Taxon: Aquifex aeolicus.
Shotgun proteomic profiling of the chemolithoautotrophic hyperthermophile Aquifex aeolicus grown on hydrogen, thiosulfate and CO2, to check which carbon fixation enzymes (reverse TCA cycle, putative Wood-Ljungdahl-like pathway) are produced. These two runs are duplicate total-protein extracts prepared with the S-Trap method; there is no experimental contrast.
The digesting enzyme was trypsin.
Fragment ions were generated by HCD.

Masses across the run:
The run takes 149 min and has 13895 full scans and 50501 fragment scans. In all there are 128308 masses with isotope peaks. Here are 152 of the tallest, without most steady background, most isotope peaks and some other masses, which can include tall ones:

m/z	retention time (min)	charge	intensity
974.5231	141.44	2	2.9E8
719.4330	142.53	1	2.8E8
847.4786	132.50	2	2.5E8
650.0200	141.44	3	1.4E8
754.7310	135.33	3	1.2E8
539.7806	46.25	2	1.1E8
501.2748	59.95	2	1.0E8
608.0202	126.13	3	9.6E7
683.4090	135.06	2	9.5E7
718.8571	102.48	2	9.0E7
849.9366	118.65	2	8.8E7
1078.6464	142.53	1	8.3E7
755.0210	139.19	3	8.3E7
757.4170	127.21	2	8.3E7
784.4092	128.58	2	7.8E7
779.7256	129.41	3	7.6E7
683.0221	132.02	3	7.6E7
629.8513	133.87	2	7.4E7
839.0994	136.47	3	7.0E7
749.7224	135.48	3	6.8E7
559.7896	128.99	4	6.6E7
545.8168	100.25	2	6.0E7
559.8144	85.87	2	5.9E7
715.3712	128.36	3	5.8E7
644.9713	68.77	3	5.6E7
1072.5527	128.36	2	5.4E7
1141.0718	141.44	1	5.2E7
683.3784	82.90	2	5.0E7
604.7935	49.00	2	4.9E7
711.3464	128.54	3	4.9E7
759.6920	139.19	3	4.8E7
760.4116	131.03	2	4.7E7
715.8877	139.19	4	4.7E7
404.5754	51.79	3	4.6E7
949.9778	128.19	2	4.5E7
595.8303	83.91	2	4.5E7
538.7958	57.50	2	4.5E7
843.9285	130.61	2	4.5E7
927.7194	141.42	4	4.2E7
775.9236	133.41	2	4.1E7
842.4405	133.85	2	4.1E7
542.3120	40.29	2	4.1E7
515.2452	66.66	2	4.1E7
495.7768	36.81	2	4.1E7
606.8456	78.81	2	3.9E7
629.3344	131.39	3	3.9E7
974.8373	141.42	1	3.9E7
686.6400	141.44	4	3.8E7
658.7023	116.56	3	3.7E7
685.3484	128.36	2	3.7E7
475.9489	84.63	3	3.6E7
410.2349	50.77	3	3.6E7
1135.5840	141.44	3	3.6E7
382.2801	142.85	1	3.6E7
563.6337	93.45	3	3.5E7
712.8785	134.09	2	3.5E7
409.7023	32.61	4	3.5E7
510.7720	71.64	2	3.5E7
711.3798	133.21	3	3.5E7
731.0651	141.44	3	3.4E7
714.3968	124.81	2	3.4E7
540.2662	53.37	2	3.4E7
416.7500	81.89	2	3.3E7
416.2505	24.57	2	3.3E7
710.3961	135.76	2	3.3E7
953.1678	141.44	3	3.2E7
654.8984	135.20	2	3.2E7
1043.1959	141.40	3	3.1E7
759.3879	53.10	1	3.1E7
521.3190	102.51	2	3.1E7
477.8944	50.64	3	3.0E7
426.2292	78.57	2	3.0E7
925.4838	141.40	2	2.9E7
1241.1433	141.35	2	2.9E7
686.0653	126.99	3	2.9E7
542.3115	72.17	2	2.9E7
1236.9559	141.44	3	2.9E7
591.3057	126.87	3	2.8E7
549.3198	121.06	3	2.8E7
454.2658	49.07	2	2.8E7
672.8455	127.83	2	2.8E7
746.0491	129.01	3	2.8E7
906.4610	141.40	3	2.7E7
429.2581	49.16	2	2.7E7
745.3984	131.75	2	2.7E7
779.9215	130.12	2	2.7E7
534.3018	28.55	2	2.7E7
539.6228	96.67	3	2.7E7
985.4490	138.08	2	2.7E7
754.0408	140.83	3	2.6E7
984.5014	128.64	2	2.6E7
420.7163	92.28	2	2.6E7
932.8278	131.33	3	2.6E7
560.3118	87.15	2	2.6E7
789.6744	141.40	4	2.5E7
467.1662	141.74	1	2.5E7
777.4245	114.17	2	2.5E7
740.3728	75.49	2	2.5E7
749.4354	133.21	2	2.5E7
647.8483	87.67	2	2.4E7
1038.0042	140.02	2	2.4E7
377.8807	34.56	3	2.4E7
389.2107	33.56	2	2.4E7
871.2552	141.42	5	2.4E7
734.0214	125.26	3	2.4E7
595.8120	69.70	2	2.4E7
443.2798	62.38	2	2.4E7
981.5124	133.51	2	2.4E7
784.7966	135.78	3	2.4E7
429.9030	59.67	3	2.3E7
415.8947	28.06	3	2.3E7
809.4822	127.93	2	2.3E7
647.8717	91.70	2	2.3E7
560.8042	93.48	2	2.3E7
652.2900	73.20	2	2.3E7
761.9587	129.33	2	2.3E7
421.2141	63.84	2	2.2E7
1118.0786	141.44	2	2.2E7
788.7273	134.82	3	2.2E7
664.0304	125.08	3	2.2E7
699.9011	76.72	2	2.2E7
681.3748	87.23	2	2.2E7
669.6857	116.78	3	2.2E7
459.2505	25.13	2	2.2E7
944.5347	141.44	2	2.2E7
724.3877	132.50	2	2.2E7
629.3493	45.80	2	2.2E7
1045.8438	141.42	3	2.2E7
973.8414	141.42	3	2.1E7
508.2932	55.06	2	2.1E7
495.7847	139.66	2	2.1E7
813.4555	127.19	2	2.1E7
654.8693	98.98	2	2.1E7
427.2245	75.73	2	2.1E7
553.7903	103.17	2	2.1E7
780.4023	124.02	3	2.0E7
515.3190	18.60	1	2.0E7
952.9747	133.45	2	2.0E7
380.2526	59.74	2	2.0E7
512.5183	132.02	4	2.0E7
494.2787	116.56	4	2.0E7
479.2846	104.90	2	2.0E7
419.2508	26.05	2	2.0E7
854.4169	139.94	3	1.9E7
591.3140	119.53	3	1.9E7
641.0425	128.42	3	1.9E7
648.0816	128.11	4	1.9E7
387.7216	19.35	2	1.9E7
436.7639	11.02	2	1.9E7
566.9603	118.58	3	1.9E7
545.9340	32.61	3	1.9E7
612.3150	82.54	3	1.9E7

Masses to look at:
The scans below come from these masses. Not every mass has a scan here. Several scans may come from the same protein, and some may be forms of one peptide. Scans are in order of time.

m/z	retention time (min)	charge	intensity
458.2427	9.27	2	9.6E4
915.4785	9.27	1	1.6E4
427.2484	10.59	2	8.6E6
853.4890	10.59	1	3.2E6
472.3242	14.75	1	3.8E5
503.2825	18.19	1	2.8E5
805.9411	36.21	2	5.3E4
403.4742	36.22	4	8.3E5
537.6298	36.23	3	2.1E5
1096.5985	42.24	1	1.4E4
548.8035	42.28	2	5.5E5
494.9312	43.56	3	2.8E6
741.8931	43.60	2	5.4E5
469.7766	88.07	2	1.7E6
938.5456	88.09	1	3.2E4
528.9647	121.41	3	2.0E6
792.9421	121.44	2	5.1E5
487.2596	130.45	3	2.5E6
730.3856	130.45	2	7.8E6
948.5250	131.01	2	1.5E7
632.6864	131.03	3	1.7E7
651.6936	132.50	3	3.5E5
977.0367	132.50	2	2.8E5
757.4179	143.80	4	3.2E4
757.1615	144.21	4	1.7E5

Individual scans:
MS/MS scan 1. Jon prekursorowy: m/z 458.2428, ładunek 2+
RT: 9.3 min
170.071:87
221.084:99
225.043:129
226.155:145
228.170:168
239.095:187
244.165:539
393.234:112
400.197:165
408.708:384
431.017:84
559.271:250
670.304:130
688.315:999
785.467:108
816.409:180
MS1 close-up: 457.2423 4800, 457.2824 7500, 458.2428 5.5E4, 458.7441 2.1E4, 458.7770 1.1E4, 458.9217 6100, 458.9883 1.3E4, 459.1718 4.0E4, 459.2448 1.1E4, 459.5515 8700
Peptide: VKEGEEPK
Reliability: very strong, 99%
Close rivals: none close
Assigned peaks:
170.071:87 = unknown
221.084:99 = unknown
225.043:129 = unknown
226.155:145 = y2-18
228.170:168 = b2
239.095:187 = unknown
244.165:539 = y2
393.234:112 = unknown
400.197:165 = y7-17^2
408.708:384 = y7^2
431.017:84 = unknown
559.271:250 = y5
670.304:130 = y6-18
688.315:999 = y6
785.467:108 = unknown
816.409:180 = y7

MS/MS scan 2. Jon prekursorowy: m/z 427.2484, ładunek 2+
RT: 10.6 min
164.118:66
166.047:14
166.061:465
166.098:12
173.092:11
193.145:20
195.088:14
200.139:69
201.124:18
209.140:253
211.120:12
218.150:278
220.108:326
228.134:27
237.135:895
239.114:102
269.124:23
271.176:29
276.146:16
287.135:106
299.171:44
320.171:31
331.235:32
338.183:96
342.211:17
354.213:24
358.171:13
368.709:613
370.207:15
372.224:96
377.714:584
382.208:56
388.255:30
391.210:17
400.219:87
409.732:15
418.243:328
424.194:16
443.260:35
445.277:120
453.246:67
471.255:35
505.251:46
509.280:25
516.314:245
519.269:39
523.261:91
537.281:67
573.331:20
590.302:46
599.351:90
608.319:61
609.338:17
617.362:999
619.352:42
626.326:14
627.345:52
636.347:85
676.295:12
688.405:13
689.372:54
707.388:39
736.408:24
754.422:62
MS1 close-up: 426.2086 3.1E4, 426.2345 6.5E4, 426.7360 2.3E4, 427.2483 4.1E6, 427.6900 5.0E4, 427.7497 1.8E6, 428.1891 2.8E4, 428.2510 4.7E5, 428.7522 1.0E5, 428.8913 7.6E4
Peptide: VHTAGGIAK
Reliability: strong, 95%
Close rivals: none close
Assigned peaks:
164.118:66 = unknown
166.047:14 = unknown
166.061:465 = unknown
166.098:12 = unknown
173.092:11 = int. TA
193.145:20 = unknown
195.088:14 = unknown
200.139:69 = y2-18
201.124:18 = y2-17
209.140:253 = a2
211.120:12 = int. HT-28
218.150:278 = y2
220.108:326 = unknown
228.134:27 = int. GGI
237.135:895 = b2
239.114:102 = int. HT
269.124:23 = unknown
271.176:29 = unknown
276.146:16 = unknown
287.135:106 = int. TAGG
299.171:44 = int. AGGI
320.171:31 = b3-18
331.235:32 = y3
338.183:96 = b3
342.211:17 = unknown
354.213:24 = unknown
358.171:13 = unknown
368.709:613 = y8-18^2
370.207:15 = unknown
372.224:96 = unknown
377.714:584 = y8^2
382.208:56 = unknown
388.255:30 = y4
391.210:17 = b4-18
400.219:87 = unknown
409.732:15 = unknown
418.243:328 = parent-18^2
424.194:16 = unknown
443.260:35 = unknown
445.277:120 = y5
453.246:67 = unknown
471.255:35 = unknown
505.251:46 = b6-18
509.280:25 = unknown
516.314:245 = y6
519.269:39 = unknown
523.261:91 = b6
537.281:67 = unknown
573.331:20 = unknown
590.302:46 = unknown
599.351:90 = y7-18
608.319:61 = unknown
609.338:17 = unknown
617.362:999 = y7
619.352:42 = unknown
626.326:14 = unknown
627.345:52 = unknown
636.347:85 = b7
676.295:12 = unknown
688.405:13 = unknown
689.372:54 = b8-18
707.388:39 = b8
736.408:24 = y8-18
754.422:62 = y8

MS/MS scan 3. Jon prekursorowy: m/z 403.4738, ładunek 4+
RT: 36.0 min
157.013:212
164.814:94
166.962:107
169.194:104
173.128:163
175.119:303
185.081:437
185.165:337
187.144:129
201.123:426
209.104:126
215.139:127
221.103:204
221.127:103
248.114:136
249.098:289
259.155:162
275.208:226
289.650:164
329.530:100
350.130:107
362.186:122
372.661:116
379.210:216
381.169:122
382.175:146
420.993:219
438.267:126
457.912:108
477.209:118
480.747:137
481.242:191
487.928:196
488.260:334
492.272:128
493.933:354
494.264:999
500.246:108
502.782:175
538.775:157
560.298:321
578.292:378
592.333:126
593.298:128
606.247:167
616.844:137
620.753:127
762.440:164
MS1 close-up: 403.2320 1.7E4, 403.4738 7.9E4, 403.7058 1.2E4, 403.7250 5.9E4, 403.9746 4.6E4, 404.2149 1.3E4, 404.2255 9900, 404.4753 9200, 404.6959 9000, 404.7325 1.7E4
Peptide: IQHIDELTKEEKK
Reliability: very strong, 99%
Close rivals: none close
Assigned peaks:
157.013:212 = unknown
164.814:94 = unknown
166.962:107 = unknown
169.194:104 = unknown
173.128:163 = unknown
175.119:303 = unknown
185.081:437 = unknown
185.165:337 = unknown
187.144:129 = unknown
201.123:426 = unknown
209.104:126 = unknown
215.139:127 = unknown
221.103:204 = unknown
221.127:103 = unknown
248.114:136 = unknown
249.098:289 = unknown
259.155:162 = unknown
275.208:226 = y2
289.650:164 = unknown
329.530:100 = unknown
350.130:107 = unknown
362.186:122 = b3-17
372.661:116 = unknown
379.210:216 = b3
381.169:122 = unknown
382.175:146 = unknown
420.993:219 = unknown
438.267:126 = y7^2
457.912:108 = unknown
477.209:118 = unknown
480.747:137 = unknown
481.242:191 = unknown
487.928:196 = unknown
488.260:334 = unknown
492.272:128 = unknown
493.933:354 = unknown
494.264:999 = y8-17^2
500.246:108 = unknown
502.782:175 = y8^2
538.775:157 = unknown
560.298:321 = y9^2
578.292:378 = unknown
592.333:126 = unknown
593.298:128 = unknown
606.247:167 = unknown
616.844:137 = y10^2
620.753:127 = unknown
762.440:164 = y6

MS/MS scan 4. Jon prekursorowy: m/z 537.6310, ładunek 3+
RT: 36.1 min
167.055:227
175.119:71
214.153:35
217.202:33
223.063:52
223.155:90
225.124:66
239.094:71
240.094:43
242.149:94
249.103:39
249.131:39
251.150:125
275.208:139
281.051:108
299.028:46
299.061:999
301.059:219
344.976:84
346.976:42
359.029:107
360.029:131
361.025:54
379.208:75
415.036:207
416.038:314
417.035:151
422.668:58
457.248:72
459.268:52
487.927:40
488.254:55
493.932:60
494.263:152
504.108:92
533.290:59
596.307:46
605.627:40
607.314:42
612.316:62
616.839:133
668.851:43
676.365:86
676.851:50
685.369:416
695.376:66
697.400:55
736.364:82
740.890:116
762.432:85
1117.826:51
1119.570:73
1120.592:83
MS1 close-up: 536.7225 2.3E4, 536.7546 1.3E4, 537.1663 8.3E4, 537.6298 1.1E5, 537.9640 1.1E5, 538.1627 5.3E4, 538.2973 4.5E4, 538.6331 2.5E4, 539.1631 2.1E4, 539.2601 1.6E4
Same neutral mass as scan 3, at another charge and at about the same time. Shared peaks include scan 3's b3, y2, y6 and y10^2.
Peptide: IQHIDELTKEEKK
Reliability: very strong, 99%
Close rivals: none close
Assigned peaks:
167.055:227 = unknown
175.119:71 = unknown
214.153:35 = a2
217.202:33 = unknown
223.063:52 = unknown
223.155:90 = unknown
225.124:66 = b2-17
239.094:71 = unknown
240.094:43 = unknown
242.149:94 = b2
249.103:39 = unknown
249.131:39 = unknown
251.150:125 = unknown
275.208:139 = y2
281.051:108 = unknown
299.028:46 = unknown
299.061:999 = unknown
301.059:219 = unknown
344.976:84 = unknown
346.976:42 = unknown
359.029:107 = unknown
360.029:131 = unknown
361.025:54 = unknown
379.208:75 = b3
415.036:207 = unknown
416.038:314 = unknown
417.035:151 = unknown
422.668:58 = unknown
457.248:72 = y11^3
459.268:52 = unknown
487.927:40 = unknown
488.254:55 = unknown
493.932:60 = unknown
494.263:152 = y8-17^2
504.108:92 = unknown
533.290:59 = y4
596.307:46 = unknown
605.627:40 = unknown
607.314:42 = b5
612.316:62 = unknown
616.839:133 = y10^2
668.851:43 = b11^2
676.365:86 = y11-18^2
676.851:50 = y11-17^2
685.369:416 = y11^2
695.376:66 = unknown
697.400:55 = unknown
736.364:82 = b6
740.890:116 = y12-17^2
762.432:85 = y6
1117.826:51 = unknown
1119.570:73 = y9
1120.592:83 = unknown

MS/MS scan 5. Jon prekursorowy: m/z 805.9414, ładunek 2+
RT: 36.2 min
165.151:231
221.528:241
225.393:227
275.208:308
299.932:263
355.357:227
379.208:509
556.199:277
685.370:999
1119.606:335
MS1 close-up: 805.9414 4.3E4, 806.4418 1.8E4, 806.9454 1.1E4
Same neutral mass as scan 4, at another charge and at about the same time. The peaks in common include scan 4's b3, y2 and y11^2.
Peptide: IQHIDELTKEEKK
Reliability: strong, 90%
Close rivals: none close
Assigned peaks:
165.151:231 = unknown
221.528:241 = unknown
225.393:227 = unknown
275.208:308 = y2
299.932:263 = unknown
355.357:227 = unknown
379.208:509 = b3
556.199:277 = unknown
685.370:999 = y11^2
1119.606:335 = y9

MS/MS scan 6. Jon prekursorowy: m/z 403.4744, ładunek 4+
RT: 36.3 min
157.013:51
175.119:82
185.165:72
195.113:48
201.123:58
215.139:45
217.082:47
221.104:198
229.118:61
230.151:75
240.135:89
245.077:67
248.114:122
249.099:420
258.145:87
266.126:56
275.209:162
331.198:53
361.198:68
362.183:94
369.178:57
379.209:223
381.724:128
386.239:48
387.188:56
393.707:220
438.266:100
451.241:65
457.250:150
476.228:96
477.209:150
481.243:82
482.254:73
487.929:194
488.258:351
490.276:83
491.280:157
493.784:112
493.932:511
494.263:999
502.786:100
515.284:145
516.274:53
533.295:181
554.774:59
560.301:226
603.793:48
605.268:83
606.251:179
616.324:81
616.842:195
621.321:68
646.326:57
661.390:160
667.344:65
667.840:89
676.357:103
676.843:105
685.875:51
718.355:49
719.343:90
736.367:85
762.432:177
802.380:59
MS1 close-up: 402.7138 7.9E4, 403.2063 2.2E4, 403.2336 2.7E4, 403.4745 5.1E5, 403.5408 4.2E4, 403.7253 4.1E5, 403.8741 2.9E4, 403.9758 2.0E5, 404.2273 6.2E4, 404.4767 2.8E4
The same precursor as scan 3 and at about the same time. Shared peaks include scan 3's b3, y2, y6, y7^2, y8^2, y9^2 and y10^2.
Peptide: IQHIDELTKEEKK
Reliability: very strong, 99%
Close rivals: none close
Assigned peaks:
157.013:51 = unknown
175.119:82 = unknown
185.165:72 = unknown
195.113:48 = unknown
201.123:58 = int. ID-28
215.139:45 = int. LT
217.082:47 = int. DE-28
221.104:198 = unknown
229.118:61 = int. ID
230.151:75 = int. TK
240.135:89 = unknown
245.077:67 = int. DE
248.114:122 = unknown
249.099:420 = unknown
258.145:87 = y4-18^2
266.126:56 = int. QH
275.209:162 = y2
331.198:53 = y5^2
361.198:68 = b3-18
362.183:94 = b3-17
369.178:57 = int. KEE-18
379.209:223 = b3
381.724:128 = y6^2
386.239:48 = y3-18
387.188:56 = int. KEE
393.707:220 = unknown
438.266:100 = y7^2
451.241:65 = unknown
457.250:150 = y11^3
476.228:96 = unknown
477.209:150 = unknown
481.243:82 = unknown
482.254:73 = unknown
487.929:194 = unknown
488.258:351 = unknown
490.276:83 = unknown
491.280:157 = unknown
493.784:112 = y8-18^2
493.932:511 = unknown
494.263:999 = unknown
502.786:100 = y8^2
515.284:145 = y4-18
516.274:53 = y4-17
533.295:181 = y4
554.774:59 = unknown
560.301:226 = y9^2
603.793:48 = unknown
605.268:83 = unknown
606.251:179 = unknown
616.324:81 = unknown
616.842:195 = y10^2
621.321:68 = unknown
646.326:57 = unknown
661.390:160 = y5
667.344:65 = unknown
667.840:89 = unknown
676.357:103 = y11-18^2
676.843:105 = unknown
685.875:51 = unknown
718.355:49 = b6-18
719.343:90 = b6-17
736.367:85 = b6
762.432:177 = y6
802.380:59 = unknown

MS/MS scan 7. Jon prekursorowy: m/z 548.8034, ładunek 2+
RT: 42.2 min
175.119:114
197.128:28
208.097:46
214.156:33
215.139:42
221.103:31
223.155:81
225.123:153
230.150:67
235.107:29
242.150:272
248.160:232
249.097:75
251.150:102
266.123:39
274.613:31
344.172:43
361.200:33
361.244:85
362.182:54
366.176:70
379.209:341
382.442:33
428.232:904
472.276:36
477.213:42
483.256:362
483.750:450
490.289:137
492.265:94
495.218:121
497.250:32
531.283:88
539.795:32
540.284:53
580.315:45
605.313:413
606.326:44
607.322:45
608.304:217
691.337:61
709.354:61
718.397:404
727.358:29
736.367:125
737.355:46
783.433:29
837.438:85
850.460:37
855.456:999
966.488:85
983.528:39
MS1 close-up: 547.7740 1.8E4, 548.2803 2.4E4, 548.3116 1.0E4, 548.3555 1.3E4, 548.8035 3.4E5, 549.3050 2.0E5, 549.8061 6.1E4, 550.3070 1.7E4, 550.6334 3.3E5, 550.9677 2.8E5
Against scan 6, the neutral mass is about 514.28 Da lighter. Shared peaks include that scan's b3 and b6. Shifted by that mass: that scan's y6 to 248.160 (y2 here).
Peptide: IQHIDELTK
Reliability: very strong, 99%
Close rivals: none close
Assigned peaks:
175.119:114 = unknown
197.128:28 = int. LT-18
208.097:46 = unknown
214.156:33 = a2
215.139:42 = int. LT
221.103:31 = unknown
223.155:81 = int. HI-28
225.123:153 = b2-17
230.150:67 = y2-18
235.107:29 = unknown
242.150:272 = b2
248.160:232 = y2
249.097:75 = unknown
251.150:102 = int. HI
266.123:39 = int. QH
274.613:31 = unknown
344.172:43 = unknown
361.200:33 = b3-18
361.244:85 = y3
362.182:54 = b3-17
366.176:70 = int. HID
379.209:341 = b3
382.442:33 = unknown
428.232:904 = y7^2
472.276:36 = y4-18
477.213:42 = unknown
483.256:362 = y8-18^2
483.750:450 = y8-17^2
490.289:137 = y4
492.265:94 = y8^2
495.218:121 = int. HIDE
497.250:32 = unknown
531.283:88 = unknown
539.795:32 = parent-18^2
540.284:53 = parent-17^2
580.315:45 = unknown
605.313:413 = y5
606.326:44 = unknown
607.322:45 = b5
608.304:217 = unknown
691.337:61 = unknown
709.354:61 = unknown
718.397:404 = y6
727.358:29 = unknown
736.367:125 = b6
737.355:46 = unknown
783.433:29 = unknown
837.438:85 = y7-18
850.460:37 = unknown
855.456:999 = y7
966.488:85 = y8-17
983.528:39 = y8

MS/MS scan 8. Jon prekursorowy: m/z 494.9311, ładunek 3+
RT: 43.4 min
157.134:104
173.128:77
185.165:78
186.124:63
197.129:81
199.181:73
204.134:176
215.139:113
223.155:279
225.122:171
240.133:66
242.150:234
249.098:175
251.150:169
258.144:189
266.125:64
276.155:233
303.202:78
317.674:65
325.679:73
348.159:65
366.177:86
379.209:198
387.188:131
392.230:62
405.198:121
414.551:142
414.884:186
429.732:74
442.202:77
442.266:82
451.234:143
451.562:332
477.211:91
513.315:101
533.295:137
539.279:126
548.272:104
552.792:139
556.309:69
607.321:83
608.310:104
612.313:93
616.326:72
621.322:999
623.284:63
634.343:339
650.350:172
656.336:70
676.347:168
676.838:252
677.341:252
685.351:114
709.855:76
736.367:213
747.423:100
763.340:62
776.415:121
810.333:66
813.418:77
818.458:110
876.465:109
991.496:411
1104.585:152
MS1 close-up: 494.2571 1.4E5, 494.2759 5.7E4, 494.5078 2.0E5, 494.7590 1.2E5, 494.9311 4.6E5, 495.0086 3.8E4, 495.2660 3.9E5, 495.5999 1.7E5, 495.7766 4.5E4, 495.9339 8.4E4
Against scan 3, the neutral mass is about 128.09 Da lighter. The peaks in common include that scan's b3. Moved by the same mass, divided by the ion's charge: scan 3's y6 to 634.343 (y5 here), y10^2 to 552.792 (y9^2 here).
Peptide: IQHIDELTKEEK
Reliability: very strong, 99%
Close rivals: none close
Assigned peaks:
157.134:104 = unknown
173.128:77 = unknown
185.165:78 = unknown
186.124:63 = unknown
197.129:81 = int. LT-18
199.181:73 = unknown
204.134:176 = unknown
215.139:113 = int. LT
223.155:279 = int. HI-28
225.122:171 = b2-17
240.133:66 = unknown
242.150:234 = b2
249.098:175 = unknown
251.150:169 = int. HI
258.144:189 = y2-18
266.125:64 = int. QH
276.155:233 = y2
303.202:78 = unknown
317.674:65 = y5^2
325.679:73 = unknown
348.159:65 = unknown
366.177:86 = int. HID
379.209:198 = b3
387.188:131 = y3-18
392.230:62 = unknown
405.198:121 = y3
414.551:142 = y10^3
414.884:186 = y10^3 M+1
429.732:74 = y7-18^2
442.202:77 = unknown
442.266:82 = unknown
451.234:143 = unknown
451.562:332 = unknown
477.211:91 = unknown
513.315:101 = unknown
533.295:137 = y4
539.279:126 = unknown
548.272:104 = unknown
552.792:139 = y9^2
556.309:69 = unknown
607.321:83 = b5
608.310:104 = unknown
612.313:93 = y10-18^2
616.326:72 = y5-18
621.322:999 = y10^2
623.284:63 = unknown
634.343:339 = y5
650.350:172 = unknown
656.336:70 = unknown
676.347:168 = y11-18^2
676.838:252 = y11-17^2
677.341:252 = y11-17^2 M+1
685.351:114 = y11^2
709.855:76 = unknown
736.367:213 = b6
747.423:100 = y6
763.340:62 = unknown
776.415:121 = unknown
810.333:66 = unknown
813.418:77 = unknown
818.458:110 = unknown
876.465:109 = y7
991.496:411 = y8
1104.585:152 = y9
Likely also present: KALENPENHKYPSYVGK [z=4] - y2 204.134, y3 303.202, b4 442.266, b5 556.309, y6 650.350, y7 813.418

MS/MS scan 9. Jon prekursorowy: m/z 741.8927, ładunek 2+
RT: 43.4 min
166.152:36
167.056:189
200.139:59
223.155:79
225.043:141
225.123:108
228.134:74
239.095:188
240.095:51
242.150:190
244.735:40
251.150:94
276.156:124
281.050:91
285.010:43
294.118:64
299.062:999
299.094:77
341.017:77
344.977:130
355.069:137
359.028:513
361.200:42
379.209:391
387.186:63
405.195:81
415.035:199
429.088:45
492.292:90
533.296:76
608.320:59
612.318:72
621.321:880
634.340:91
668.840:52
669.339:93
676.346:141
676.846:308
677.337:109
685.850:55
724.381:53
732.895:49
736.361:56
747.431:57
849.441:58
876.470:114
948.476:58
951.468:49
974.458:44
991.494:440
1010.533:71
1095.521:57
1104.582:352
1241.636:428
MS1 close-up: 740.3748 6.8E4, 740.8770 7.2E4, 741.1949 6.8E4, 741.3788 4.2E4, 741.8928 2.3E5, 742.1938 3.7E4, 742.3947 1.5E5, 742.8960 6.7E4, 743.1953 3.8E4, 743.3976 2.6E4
The same neutral mass as scan 8, at another charge and at about the same time. Shared peaks include that scan's y3, y4, y5, y6, y7, y8, y9 and y10^2.
Peptide: IQHIDELTKEEK
Reliability: very strong, 99%
Close rivals: none close
Assigned peaks:
166.152:36 = unknown
167.056:189 = unknown
200.139:59 = unknown
223.155:79 = int. HI-28
225.043:141 = unknown
225.123:108 = b2-17
228.134:74 = unknown
239.095:188 = unknown
240.095:51 = unknown
242.150:190 = b2
244.735:40 = unknown
251.150:94 = int. HI
276.156:124 = y2
281.050:91 = unknown
285.010:43 = unknown
294.118:64 = unknown
299.062:999 = unknown
299.094:77 = unknown
341.017:77 = unknown
344.977:130 = unknown
355.069:137 = unknown
359.028:513 = unknown
361.200:42 = b3-18
379.209:391 = b3
387.186:63 = y3-18
405.195:81 = y3
415.035:199 = unknown
429.088:45 = unknown
492.292:90 = b4
533.296:76 = y4
608.320:59 = unknown
612.318:72 = y10-18^2
621.321:880 = y10^2
634.340:91 = y5
668.840:52 = b11^2
669.339:93 = unknown
676.346:141 = y11-18^2
676.846:308 = y11-17^2
677.337:109 = unknown
685.850:55 = unknown
724.381:53 = unknown
732.895:49 = parent-18^2
736.361:56 = b6
747.431:57 = y6
849.441:58 = b7
876.470:114 = y7
948.476:58 = unknown
951.468:49 = unknown
974.458:44 = y8-17
991.494:440 = y8
1010.533:71 = unknown
1095.521:57 = unknown
1104.582:352 = y9
1241.636:428 = y10

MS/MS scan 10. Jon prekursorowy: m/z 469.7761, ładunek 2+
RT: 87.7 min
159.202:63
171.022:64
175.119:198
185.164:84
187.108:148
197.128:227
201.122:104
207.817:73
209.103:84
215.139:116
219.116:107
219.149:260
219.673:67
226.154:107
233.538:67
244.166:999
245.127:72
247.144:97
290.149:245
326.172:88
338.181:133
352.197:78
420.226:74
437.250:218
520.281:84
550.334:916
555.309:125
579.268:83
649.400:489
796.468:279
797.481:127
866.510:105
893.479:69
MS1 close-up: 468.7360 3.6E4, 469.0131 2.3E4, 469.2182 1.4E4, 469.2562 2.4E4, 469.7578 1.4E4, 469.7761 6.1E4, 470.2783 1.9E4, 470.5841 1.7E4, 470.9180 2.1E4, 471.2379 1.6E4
Peptide: AAFVIVYR
Reliability: very strong, 99%
Close rivals: none close
Assigned peaks:
159.202:63 = unknown
171.022:64 = unknown
175.119:198 = y1
185.164:84 = unknown
187.108:148 = unknown
197.128:227 = unknown
201.122:104 = unknown
207.817:73 = unknown
209.103:84 = unknown
215.139:116 = unknown
219.116:107 = unknown
219.149:260 = int. FV-28
219.673:67 = unknown
226.154:107 = unknown
233.538:67 = unknown
244.166:999 = unknown
245.127:72 = unknown
247.144:97 = int. FV
290.149:245 = b3
326.172:88 = unknown
338.181:133 = y2
352.197:78 = unknown
420.226:74 = y3-17
437.250:218 = y3
520.281:84 = unknown
550.334:916 = y4
555.309:125 = unknown
579.268:83 = unknown
649.400:489 = y5
796.468:279 = y6
797.481:127 = unknown
866.510:105 = unknown
893.479:69 = unknown

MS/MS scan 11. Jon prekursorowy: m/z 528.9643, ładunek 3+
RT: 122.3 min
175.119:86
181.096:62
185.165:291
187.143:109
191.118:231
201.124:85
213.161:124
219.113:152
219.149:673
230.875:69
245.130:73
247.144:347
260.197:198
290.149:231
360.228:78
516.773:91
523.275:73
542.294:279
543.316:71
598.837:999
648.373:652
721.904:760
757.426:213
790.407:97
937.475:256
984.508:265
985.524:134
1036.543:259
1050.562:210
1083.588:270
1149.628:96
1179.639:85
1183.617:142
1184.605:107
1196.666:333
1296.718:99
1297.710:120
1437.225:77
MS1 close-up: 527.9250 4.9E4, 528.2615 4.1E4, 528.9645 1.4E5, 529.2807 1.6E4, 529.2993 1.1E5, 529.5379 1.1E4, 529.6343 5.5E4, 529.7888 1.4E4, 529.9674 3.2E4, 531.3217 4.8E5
Compared with scan 10, this peptide measures about 646.33 Da heavier. Recurring here: that scan's b3. Moved by the same mass: that scan's y2 to 984.508 (y7 here), y3 to 1083.588 (y8 here), y4 to 1196.666 (y9 here).
Peptide: AAFVIVYREEFLK
Reliability: very strong, 99%
Close rivals: none close
Assigned peaks:
175.119:86 = unknown
181.096:62 = unknown
185.165:291 = int. VI-28
187.143:109 = unknown
191.118:231 = int. AF-28
201.124:85 = unknown
213.161:124 = int. VI
219.113:152 = int. AF
219.149:673 = int. FV-28
230.875:69 = unknown
245.130:73 = unknown
247.144:347 = int. FV
260.197:198 = y2
290.149:231 = b3
360.228:78 = int. FVI
516.773:91 = b9-17^2
523.275:73 = unknown
542.294:279 = y8^2
543.316:71 = unknown
598.837:999 = y9^2
648.373:652 = y10^2
721.904:760 = y11^2
757.426:213 = y12^2
790.407:97 = unknown
937.475:256 = unknown
984.508:265 = y7
985.524:134 = unknown
1036.543:259 = unknown
1050.562:210 = unknown
1083.588:270 = y8
1149.628:96 = unknown
1179.639:85 = y9-17
1183.617:142 = unknown
1184.605:107 = unknown
1196.666:333 = y9
1296.718:99 = unknown
1297.710:120 = unknown
1437.225:77 = unknown

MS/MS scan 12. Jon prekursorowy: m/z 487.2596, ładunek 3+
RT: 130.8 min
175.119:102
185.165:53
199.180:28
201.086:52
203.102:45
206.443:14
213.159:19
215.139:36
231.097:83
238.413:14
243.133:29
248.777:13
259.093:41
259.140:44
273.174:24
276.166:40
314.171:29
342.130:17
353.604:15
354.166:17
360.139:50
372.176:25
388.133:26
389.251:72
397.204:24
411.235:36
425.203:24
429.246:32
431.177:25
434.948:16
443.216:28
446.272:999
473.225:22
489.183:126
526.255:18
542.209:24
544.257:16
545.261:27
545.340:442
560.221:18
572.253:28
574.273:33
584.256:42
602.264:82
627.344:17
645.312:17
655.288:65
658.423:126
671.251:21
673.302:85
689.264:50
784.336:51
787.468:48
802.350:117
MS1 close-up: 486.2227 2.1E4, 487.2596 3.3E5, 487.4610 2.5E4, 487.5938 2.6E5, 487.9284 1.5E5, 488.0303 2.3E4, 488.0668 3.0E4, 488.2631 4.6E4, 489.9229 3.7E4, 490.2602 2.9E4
Peptide: TEEEIAELVGLTR
Reliability: very strong, 99%
Close rivals: none close
Assigned peaks:
175.119:102 = y1
185.165:53 = int. LV-28
199.180:28 = unknown
201.086:52 = int. AE
203.102:45 = a2
206.443:14 = unknown
213.159:19 = int. LV
215.139:36 = int. LT
231.097:83 = b2
238.413:14 = unknown
243.133:29 = int. EI
248.777:13 = unknown
259.093:41 = int. EE
259.140:44 = y2-17
273.174:24 = y5^2
276.166:40 = y2
314.171:29 = int. EIA
342.130:17 = b3-18
353.604:15 = unknown
354.166:17 = int. EEI-18
360.139:50 = b3
372.176:25 = int. EEI
388.133:26 = int. EEE
389.251:72 = y3
397.204:24 = unknown
411.235:36 = unknown
425.203:24 = unknown
429.246:32 = y4-17
431.177:25 = unknown
434.948:16 = unknown
443.216:28 = int. EEIA
446.272:999 = y4
473.225:22 = unknown
489.183:126 = b4
526.255:18 = unknown
542.209:24 = unknown
544.257:16 = unknown
545.261:27 = unknown
545.340:442 = y5
560.221:18 = unknown
572.253:28 = unknown
574.273:33 = a5
584.256:42 = b5-18
602.264:82 = b5
627.344:17 = unknown
645.312:17 = a6
655.288:65 = b6-18
658.423:126 = y6
671.251:21 = unknown
673.302:85 = b6
689.264:50 = unknown
784.336:51 = b7-18
787.468:48 = y7
802.350:117 = b7

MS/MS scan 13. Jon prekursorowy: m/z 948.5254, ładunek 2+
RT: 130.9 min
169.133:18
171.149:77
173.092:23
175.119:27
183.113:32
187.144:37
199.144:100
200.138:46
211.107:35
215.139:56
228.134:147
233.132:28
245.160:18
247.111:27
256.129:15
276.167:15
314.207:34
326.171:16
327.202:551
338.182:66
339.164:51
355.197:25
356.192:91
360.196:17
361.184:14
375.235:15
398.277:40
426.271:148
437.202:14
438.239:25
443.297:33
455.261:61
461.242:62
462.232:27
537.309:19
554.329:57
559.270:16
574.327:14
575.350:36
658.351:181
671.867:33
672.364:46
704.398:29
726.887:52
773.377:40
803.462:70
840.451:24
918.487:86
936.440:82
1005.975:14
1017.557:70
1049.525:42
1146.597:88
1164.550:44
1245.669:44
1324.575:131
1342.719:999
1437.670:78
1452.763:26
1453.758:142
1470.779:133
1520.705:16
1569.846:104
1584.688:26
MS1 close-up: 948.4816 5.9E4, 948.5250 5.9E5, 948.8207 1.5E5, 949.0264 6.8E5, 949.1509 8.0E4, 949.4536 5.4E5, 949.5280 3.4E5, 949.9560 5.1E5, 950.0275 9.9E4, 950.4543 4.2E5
Peptide: VVQVQPVEVDVESLVTR
Reliability: very strong, 99%
Close rivals: none close
Assigned peaks:
169.133:18 = unknown
171.149:77 = a2
173.092:23 = unknown
175.119:27 = y1
183.113:32 = unknown
187.144:37 = unknown
199.144:100 = b2
200.138:46 = int. VQ-28
211.107:35 = unknown
215.139:56 = unknown
228.134:147 = int. VQ
233.132:28 = unknown
245.160:18 = unknown
247.111:27 = unknown
256.129:15 = unknown
276.167:15 = y2
314.207:34 = unknown
326.171:16 = int. PVE
327.202:551 = b3
338.182:66 = unknown
339.164:51 = unknown
355.197:25 = unknown
356.192:91 = int. QVQ
360.196:17 = unknown
361.184:14 = unknown
375.235:15 = y3
398.277:40 = a4
426.271:148 = b4
437.202:14 = unknown
438.239:25 = unknown
443.297:33 = unknown
455.261:61 = int. VQVQ
461.242:62 = unknown
462.232:27 = unknown
537.309:19 = unknown
554.329:57 = b5
559.270:16 = unknown
574.327:14 = unknown
575.350:36 = y5
658.351:181 = unknown
671.867:33 = y12^2
672.364:46 = y12^2 M+1
704.398:29 = y6
726.887:52 = y13-18^2
773.377:40 = unknown
803.462:70 = y7
840.451:24 = y15-18^2
918.487:86 = y8
936.440:82 = unknown
1005.975:14 = unknown
1017.557:70 = y9
1049.525:42 = unknown
1146.597:88 = y10
1164.550:44 = unknown
1245.669:44 = y11
1324.575:131 = unknown
1342.719:999 = y12
1437.670:78 = unknown
1452.763:26 = y13-18
1453.758:142 = y13-17
1470.779:133 = y13
1520.705:16 = unknown
1569.846:104 = y14
1584.688:26 = unknown
Likely also present: TLVM[+15.9949]IC[+57.0215]DIYDPVTGER [z=2] - b2 215.139, b3 314.207, y3 361.184, b4 461.242, y4 462.232, b5 574.327, y6 658.351, y7 773.377, y8 936.440, y9 1049.525, y10 1164.550, y11 1324.575, y12 1437.670

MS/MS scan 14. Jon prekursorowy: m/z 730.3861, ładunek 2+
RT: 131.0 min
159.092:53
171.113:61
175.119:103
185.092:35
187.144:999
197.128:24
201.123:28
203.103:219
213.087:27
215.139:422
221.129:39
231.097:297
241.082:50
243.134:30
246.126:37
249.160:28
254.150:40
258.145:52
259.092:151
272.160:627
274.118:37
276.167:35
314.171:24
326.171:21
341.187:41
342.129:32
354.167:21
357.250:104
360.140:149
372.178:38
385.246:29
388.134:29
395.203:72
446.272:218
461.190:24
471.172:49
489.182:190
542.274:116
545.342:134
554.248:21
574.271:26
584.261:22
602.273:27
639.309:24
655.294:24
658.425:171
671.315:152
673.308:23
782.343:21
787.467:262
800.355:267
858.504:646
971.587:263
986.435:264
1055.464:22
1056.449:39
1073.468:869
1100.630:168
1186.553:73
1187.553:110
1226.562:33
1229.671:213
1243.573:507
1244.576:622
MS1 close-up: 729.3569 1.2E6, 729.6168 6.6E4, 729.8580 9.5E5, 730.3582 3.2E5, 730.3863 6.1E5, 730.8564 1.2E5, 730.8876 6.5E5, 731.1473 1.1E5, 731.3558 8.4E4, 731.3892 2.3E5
Same neutral mass as scan 12, at another charge and at about the same time. Recurring here: that scan's b4, b6, y1, y2, y4, y5, y6 and y7.
Peptide: TEEEIAELVGLTR
Reliability: very strong, 99%
Close rivals: none close
Assigned peaks:
159.092:53 = unknown
171.113:61 = unknown
175.119:103 = y1
185.092:35 = unknown
187.144:999 = unknown
197.128:24 = unknown
201.123:28 = unknown
203.103:219 = a2
213.087:27 = b2-18
215.139:422 = unknown
221.129:39 = unknown
231.097:297 = b2
241.082:50 = unknown
243.134:30 = unknown
246.126:37 = unknown
249.160:28 = unknown
254.150:40 = unknown
258.145:52 = unknown
259.092:151 = unknown
272.160:627 = unknown
274.118:37 = unknown
276.167:35 = y2
314.171:24 = int. EIA
326.171:21 = unknown
341.187:41 = unknown
342.129:32 = b3-18
354.167:21 = int. EEI-18
357.250:104 = unknown
360.140:149 = b3
372.178:38 = int. EEI
385.246:29 = unknown
388.134:29 = int. EEE
395.203:72 = unknown
446.272:218 = y4
461.190:24 = a4
471.172:49 = b4-18
489.182:190 = b4
542.274:116 = unknown
545.342:134 = y5
554.248:21 = unknown
574.271:26 = unknown
584.261:22 = b5-18
602.273:27 = unknown
639.309:24 = unknown
655.294:24 = b6-18
658.425:171 = y6
671.315:152 = unknown
673.308:23 = b6
782.343:21 = unknown
787.467:262 = y7
800.355:267 = unknown
858.504:646 = y8
971.587:263 = y9
986.435:264 = unknown
1055.464:22 = unknown
1056.449:39 = unknown
1073.468:869 = unknown
1100.630:168 = y10
1186.553:73 = unknown
1187.553:110 = unknown
1226.562:33 = unknown
1229.671:213 = y11
1243.573:507 = unknown
1244.576:622 = unknown
Likely also present: TLGISWEEFGYR [z=2] - b2 215.139, b3 272.160, b4 385.246, y3 395.203, y4 542.274, y5 671.315, y6 800.355, y7 986.435, y8 1073.468, y9 1186.553, y10 1243.573

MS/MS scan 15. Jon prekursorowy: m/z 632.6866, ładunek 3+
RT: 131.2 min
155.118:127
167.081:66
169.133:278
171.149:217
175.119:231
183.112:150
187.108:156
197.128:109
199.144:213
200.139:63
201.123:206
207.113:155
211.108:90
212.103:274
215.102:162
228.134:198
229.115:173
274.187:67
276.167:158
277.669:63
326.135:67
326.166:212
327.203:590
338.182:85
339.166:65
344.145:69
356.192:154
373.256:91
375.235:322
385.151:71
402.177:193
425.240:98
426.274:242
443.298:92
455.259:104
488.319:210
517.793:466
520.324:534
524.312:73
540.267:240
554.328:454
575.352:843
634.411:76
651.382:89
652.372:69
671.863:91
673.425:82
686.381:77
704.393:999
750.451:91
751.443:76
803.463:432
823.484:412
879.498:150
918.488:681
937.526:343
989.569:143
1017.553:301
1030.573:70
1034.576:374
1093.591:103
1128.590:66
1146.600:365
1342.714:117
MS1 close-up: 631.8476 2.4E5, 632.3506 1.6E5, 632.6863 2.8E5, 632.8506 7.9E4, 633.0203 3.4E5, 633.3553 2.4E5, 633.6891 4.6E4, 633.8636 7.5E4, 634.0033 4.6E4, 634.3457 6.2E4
The same neutral mass as scan 13, at another charge and at about the same time. Shared peaks include scan 13's y5, y6, y7, y8, y9, y10, y12 and y12^2.
Peptide: VVQVQPVEVDVESLVTR
Reliability: very strong, 99%
Close rivals: none close
Assigned peaks:
155.118:127 = unknown
167.081:66 = unknown
169.133:278 = int. PV-28
171.149:217 = a2
175.119:231 = y1
183.112:150 = int. SL-18
187.108:156 = int. VD-28
197.128:109 = int. PV
199.144:213 = b2
200.139:63 = int. VQ-28
201.123:206 = int. SL
207.113:155 = unknown
211.108:90 = unknown
212.103:274 = unknown
215.102:162 = int. VD
228.134:198 = int. VQ
229.115:173 = unknown
274.187:67 = unknown
276.167:158 = y2
277.669:63 = unknown
326.135:67 = int. EVD-18
326.166:212 = unknown
327.203:590 = b3
338.182:85 = unknown
339.166:65 = unknown
344.145:69 = int. EVD
356.192:154 = int. QVQ
373.256:91 = unknown
375.235:322 = y3
385.151:71 = unknown
402.177:193 = unknown
425.240:98 = int. PVEV
426.274:242 = b4
443.298:92 = unknown
455.259:104 = int. VQVQ
488.319:210 = y4
517.793:466 = unknown
520.324:534 = unknown
524.312:73 = unknown
540.267:240 = int. PVEVD
554.328:454 = b5
575.352:843 = y5
634.411:76 = unknown
651.382:89 = b6
652.372:69 = unknown
671.863:91 = y12^2
673.425:82 = unknown
686.381:77 = y6-18
704.393:999 = y6
750.451:91 = b7
751.443:76 = unknown
803.463:432 = y7
823.484:412 = unknown
879.498:150 = b8
918.488:681 = y8
937.526:343 = unknown
989.569:143 = unknown
1017.553:301 = y9
1030.573:70 = unknown
1034.576:374 = unknown
1093.591:103 = b10
1128.590:66 = y10-18
1146.600:365 = y10
1342.714:117 = y12

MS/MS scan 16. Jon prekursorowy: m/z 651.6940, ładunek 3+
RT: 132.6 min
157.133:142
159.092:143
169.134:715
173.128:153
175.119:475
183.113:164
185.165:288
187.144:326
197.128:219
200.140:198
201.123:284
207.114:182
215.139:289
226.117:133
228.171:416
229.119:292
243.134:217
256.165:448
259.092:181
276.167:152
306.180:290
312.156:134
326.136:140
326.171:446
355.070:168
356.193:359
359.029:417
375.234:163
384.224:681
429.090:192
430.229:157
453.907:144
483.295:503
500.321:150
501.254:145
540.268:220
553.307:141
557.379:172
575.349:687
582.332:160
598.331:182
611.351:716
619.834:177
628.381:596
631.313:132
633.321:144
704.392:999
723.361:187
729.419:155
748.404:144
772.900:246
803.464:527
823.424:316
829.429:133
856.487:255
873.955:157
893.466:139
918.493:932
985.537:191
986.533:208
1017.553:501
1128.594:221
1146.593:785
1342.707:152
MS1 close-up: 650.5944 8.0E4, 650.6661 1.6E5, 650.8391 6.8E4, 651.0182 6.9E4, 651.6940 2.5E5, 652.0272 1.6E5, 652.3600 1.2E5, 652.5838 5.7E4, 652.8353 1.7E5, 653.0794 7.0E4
Relative to scan 15, the neutral mass is about 57.02 Da heavier. Shared peaks include scan 15's y3, y5, y6, y7, y8, y9, y10 and y12. Shifted by that mass: that scan's b2 to 256.165, b3 to 384.224, b4 to 483.295, b5 to 611.351.
Peptide: [+57.0215]-VVQVQPVEVDVESLVTR
Reliability: moderate, 70%
Close rivals: none close
Assigned peaks:
157.133:142 = unknown
159.092:143 = unknown
169.134:715 = int. PV-28
173.128:153 = int. SL-28
175.119:475 = y1
183.113:164 = int. SL-18
185.165:288 = unknown
187.144:326 = unknown
197.128:219 = int. PV
200.140:198 = unknown
201.123:284 = int. SL
207.114:182 = unknown
215.139:289 = unknown
226.117:133 = int. QP
228.171:416 = a2
229.119:292 = int. VE
243.134:217 = unknown
256.165:448 = b2
259.092:181 = unknown
276.167:152 = y2
306.180:290 = unknown
312.156:134 = unknown
326.136:140 = unknown
326.171:446 = int. PVE
355.070:168 = unknown
356.193:359 = int. QVQ
359.029:417 = unknown
375.234:163 = y3
384.224:681 = b3
429.090:192 = unknown
430.229:157 = unknown
453.907:144 = unknown
483.295:503 = b4
500.321:150 = unknown
501.254:145 = unknown
540.268:220 = int. PVEVD
553.307:141 = unknown
557.379:172 = unknown
575.349:687 = y5
582.332:160 = unknown
598.331:182 = unknown
611.351:716 = b5
619.834:177 = unknown
628.381:596 = unknown
631.313:132 = unknown
633.321:144 = unknown
704.392:999 = y6
723.361:187 = unknown
729.419:155 = unknown
748.404:144 = unknown
772.900:246 = unknown
803.464:527 = y7
823.424:316 = unknown
829.429:133 = unknown
856.487:255 = unknown
873.955:157 = unknown
893.466:139 = unknown
918.493:932 = y8
985.537:191 = unknown
986.533:208 = unknown
1017.553:501 = y9
1128.594:221 = y10-18
1146.593:785 = y10
1342.707:152 = y12

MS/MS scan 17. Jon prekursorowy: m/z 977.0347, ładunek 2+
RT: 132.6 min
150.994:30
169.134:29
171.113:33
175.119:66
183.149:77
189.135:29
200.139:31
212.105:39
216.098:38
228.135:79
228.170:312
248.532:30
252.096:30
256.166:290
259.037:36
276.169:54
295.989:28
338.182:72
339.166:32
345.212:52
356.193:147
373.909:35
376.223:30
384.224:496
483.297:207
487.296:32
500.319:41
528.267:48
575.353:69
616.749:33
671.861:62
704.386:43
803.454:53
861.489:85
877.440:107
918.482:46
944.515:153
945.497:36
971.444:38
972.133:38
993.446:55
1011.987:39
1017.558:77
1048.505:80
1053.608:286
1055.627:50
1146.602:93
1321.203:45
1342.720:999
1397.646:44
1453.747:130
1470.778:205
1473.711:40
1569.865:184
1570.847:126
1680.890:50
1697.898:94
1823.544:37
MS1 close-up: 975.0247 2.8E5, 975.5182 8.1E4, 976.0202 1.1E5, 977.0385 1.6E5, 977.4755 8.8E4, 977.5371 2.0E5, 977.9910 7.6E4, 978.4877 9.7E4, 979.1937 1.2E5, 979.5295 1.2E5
Relative to scan 15, this peptide measures about 57.02 Da heavier. The peaks in common include that scan's y5, y6, y7, y8, y9, y10, y12 and y12^2. Shifted by that mass: that scan's b2 to 256.166, b3 to 384.224, b4 to 483.297.
Peptide: [+57.0215]-VVQVQPVEVDVESLVTR
Reliability: moderate, 70%
Close rivals: none close
Assigned peaks:
150.994:30 = unknown
169.134:29 = unknown
171.113:33 = unknown
175.119:66 = y1
183.149:77 = unknown
189.135:29 = unknown
200.139:31 = int. VQ-28
212.105:39 = unknown
216.098:38 = unknown
228.135:79 = int. VQ
228.170:312 = a2
248.532:30 = unknown
252.096:30 = unknown
256.166:290 = b2
259.037:36 = unknown
276.169:54 = y2
295.989:28 = unknown
338.182:72 = unknown
339.166:32 = unknown
345.212:52 = unknown
356.193:147 = int. QVQ
373.909:35 = unknown
376.223:30 = unknown
384.224:496 = b3
483.297:207 = b4
487.296:32 = unknown
500.319:41 = unknown
528.267:48 = unknown
575.353:69 = y5
616.749:33 = unknown
671.861:62 = y12^2
704.386:43 = y6
803.454:53 = y7
861.489:85 = unknown
877.440:107 = unknown
918.482:46 = y8
944.515:153 = unknown
945.497:36 = unknown
971.444:38 = unknown
972.133:38 = unknown
993.446:55 = unknown
1011.987:39 = unknown
1017.558:77 = y9
1048.505:80 = unknown
1053.608:286 = unknown
1055.627:50 = unknown
1146.602:93 = y10
1321.203:45 = unknown
1342.720:999 = y12
1397.646:44 = unknown
1453.747:130 = y13-17
1470.778:205 = y13
1473.711:40 = unknown
1569.865:184 = y14
1570.847:126 = unknown
1680.890:50 = y15-17
1697.898:94 = y15
1823.544:37 = unknown

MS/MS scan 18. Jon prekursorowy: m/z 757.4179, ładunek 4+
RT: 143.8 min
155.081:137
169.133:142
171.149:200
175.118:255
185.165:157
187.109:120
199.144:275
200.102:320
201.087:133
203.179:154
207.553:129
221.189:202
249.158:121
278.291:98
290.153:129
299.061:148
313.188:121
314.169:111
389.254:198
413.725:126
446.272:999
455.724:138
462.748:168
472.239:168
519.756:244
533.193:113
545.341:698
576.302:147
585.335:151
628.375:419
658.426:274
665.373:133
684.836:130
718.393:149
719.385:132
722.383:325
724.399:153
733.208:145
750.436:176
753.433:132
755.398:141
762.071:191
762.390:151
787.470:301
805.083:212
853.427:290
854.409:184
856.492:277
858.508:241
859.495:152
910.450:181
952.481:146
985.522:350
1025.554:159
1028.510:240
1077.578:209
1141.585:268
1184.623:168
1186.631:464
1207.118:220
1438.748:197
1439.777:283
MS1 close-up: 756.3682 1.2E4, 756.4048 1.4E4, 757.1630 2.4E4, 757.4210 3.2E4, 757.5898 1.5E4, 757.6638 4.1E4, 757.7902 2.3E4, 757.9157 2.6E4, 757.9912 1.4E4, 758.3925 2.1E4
Peptide: AAFVIVYREEFLKTEEEIAELVGLTR via the M+1 peak
Reliability: strong, 90%
Close rivals: none close
Assigned peaks:
155.081:137 = unknown
169.133:142 = unknown
171.149:200 = unknown
175.118:255 = y1
185.165:157 = unknown
187.109:120 = unknown
199.144:275 = unknown
200.102:320 = unknown
201.087:133 = unknown
203.179:154 = unknown
207.553:129 = unknown
221.189:202 = unknown
249.158:121 = unknown
278.291:98 = unknown
290.153:129 = b3
299.061:148 = unknown
313.188:121 = unknown
314.169:111 = unknown
389.254:198 = y3
413.725:126 = unknown
446.272:999 = y4
455.724:138 = unknown
462.748:168 = unknown
472.239:168 = unknown
519.756:244 = unknown
533.193:113 = unknown
545.341:698 = y5
576.302:147 = unknown
585.335:151 = unknown
628.375:419 = unknown
658.426:274 = y6
665.373:133 = unknown
684.836:130 = unknown
718.393:149 = unknown
719.385:132 = unknown
722.383:325 = unknown
724.399:153 = unknown
733.208:145 = unknown
750.436:176 = unknown
753.433:132 = unknown
755.398:141 = unknown
762.071:191 = unknown
762.390:151 = unknown
787.470:301 = y7
805.083:212 = unknown
853.427:290 = unknown
854.409:184 = unknown
856.492:277 = unknown
858.508:241 = y8
859.495:152 = unknown
910.450:181 = unknown
952.481:146 = unknown
985.522:350 = y25^3
1025.554:159 = unknown
1028.510:240 = unknown
1077.578:209 = unknown
1141.585:268 = unknown
1184.623:168 = b20^2
1186.631:464 = unknown
1207.118:220 = unknown
1438.748:197 = b12
1439.777:283 = unknown

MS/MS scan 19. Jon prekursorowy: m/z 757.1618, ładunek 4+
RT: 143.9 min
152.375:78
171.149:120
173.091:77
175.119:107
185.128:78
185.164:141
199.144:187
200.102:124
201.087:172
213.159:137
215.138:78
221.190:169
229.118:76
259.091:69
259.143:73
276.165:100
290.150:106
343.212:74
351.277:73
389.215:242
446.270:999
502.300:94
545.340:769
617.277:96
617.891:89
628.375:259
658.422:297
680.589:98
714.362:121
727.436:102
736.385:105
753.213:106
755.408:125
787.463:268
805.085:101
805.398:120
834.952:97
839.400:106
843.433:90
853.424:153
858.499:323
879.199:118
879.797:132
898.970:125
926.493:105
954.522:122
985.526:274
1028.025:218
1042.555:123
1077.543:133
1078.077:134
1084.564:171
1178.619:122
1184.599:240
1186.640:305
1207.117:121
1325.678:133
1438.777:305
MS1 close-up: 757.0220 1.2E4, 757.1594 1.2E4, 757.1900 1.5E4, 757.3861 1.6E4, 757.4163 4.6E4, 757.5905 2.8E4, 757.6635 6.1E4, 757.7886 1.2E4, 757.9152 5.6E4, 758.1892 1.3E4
Compared with scan 14, this peptide measures about 1565.86 Da heavier. The peaks in common include that scan's y1, y2, y4, y5, y6, y7 and y8.
Peptide: AAFVIVYREEFLKTEEEIAELVGLTR
Reliability: very strong, 99%
Close rivals: none close
Assigned peaks:
152.375:78 = unknown
171.149:120 = unknown
173.091:77 = int. AE-28
175.119:107 = y1
185.128:78 = int. IA
185.164:141 = int. VI-28
199.144:187 = unknown
200.102:124 = unknown
201.087:172 = int. AE
213.159:137 = int. VI
215.138:78 = int. LT
221.190:169 = unknown
229.118:76 = unknown
259.091:69 = int. EE
259.143:73 = y2-17
276.165:100 = y2
290.150:106 = b3
343.212:74 = unknown
351.277:73 = unknown
389.215:242 = b4
446.270:999 = y4
502.300:94 = b5
545.340:769 = y5
617.277:96 = unknown
617.891:89 = unknown
628.375:259 = unknown
658.422:297 = y6
680.589:98 = unknown
714.362:121 = unknown
727.436:102 = unknown
736.385:105 = unknown
753.213:106 = unknown
755.408:125 = unknown
787.463:268 = y7
805.085:101 = unknown
805.398:120 = unknown
834.952:97 = unknown
839.400:106 = unknown
843.433:90 = unknown
853.424:153 = unknown
858.499:323 = y8
879.199:118 = unknown
879.797:132 = b23^3
898.970:125 = b15^2
926.493:105 = unknown
954.522:122 = unknown
985.526:274 = y25^3
1028.025:218 = b17^2
1042.555:123 = unknown
1077.543:133 = unknown
1078.077:134 = unknown
1084.564:171 = b18^2
1178.619:122 = b10
1184.599:240 = b20^2
1186.640:305 = unknown
1207.117:121 = unknown
1325.678:133 = b11
1438.777:305 = b12

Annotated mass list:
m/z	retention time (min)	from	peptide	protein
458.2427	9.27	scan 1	VKEGEEPK	Bacterio-opsin activator (O67839)
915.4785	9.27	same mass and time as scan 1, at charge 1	VKEGEEPK	Bacterio-opsin activator (O67839)
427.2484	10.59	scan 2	VHTAGGIAK	Bacterio-opsin activator (O67839)
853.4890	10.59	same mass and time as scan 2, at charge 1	VHTAGGIAK	Bacterio-opsin activator (O67839)
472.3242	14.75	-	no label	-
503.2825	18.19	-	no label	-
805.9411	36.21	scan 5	IQHIDELTKEEKK	Bacterio-opsin activator (O67839)
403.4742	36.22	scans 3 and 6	IQHIDELTKEEKK	Bacterio-opsin activator (O67839)
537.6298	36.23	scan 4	IQHIDELTKEEKK	Bacterio-opsin activator (O67839)
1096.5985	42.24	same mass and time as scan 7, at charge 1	IQHIDELTK	Bacterio-opsin activator (O67839)
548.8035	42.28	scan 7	IQHIDELTK	Bacterio-opsin activator (O67839)
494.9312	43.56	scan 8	IQHIDELTKEEK	Bacterio-opsin activator (O67839)
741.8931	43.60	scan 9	IQHIDELTKEEK	Bacterio-opsin activator (O67839)
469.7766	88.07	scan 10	AAFVIVYR	Bacterio-opsin activator (O67839)
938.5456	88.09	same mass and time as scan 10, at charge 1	AAFVIVYR	Bacterio-opsin activator (O67839)
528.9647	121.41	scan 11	AAFVIVYREEFLK	Bacterio-opsin activator (O67839)
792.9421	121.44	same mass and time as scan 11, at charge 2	AAFVIVYREEFLK	Bacterio-opsin activator (O67839)
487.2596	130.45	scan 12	TEEEIAELVGLTR	Bacterio-opsin activator (O67839)
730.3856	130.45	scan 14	TEEEIAELVGLTR	Bacterio-opsin activator (O67839)
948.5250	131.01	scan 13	VVQVQPVEVDVESLVTR	Bacterio-opsin activator (O67839)
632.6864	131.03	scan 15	VVQVQPVEVDVESLVTR	Bacterio-opsin activator (O67839)
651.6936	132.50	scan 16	[+57.0215]-VVQVQPVEVDVESLVTR (uncertain)	Bacterio-opsin activator (O67839), if the peptide is right
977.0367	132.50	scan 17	[+57.0215]-VVQVQPVEVDVESLVTR (uncertain)	Bacterio-opsin activator (O67839), if the peptide is right
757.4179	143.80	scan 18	AAFVIVYREEFLKTEEEIAELVGLTR via the M+1 peak	Bacterio-opsin activator (O67839)
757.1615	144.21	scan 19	AAFVIVYREEFLKTEEEIAELVGLTR	Bacterio-opsin activator (O67839)

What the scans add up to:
- Scans 1, 2, 3, 4, 5, 6, 7, 8, 9, 10, 11, 12, 13, 14, 15, 18 and 19: 10 peptides of Bacterio-opsin activator (aq_2056, O67839). These scans cover residues 2-18, 48-73, 91-103, 107-115 and 121-128 of its 211 residues. Scans 16 and 17 may belong here too.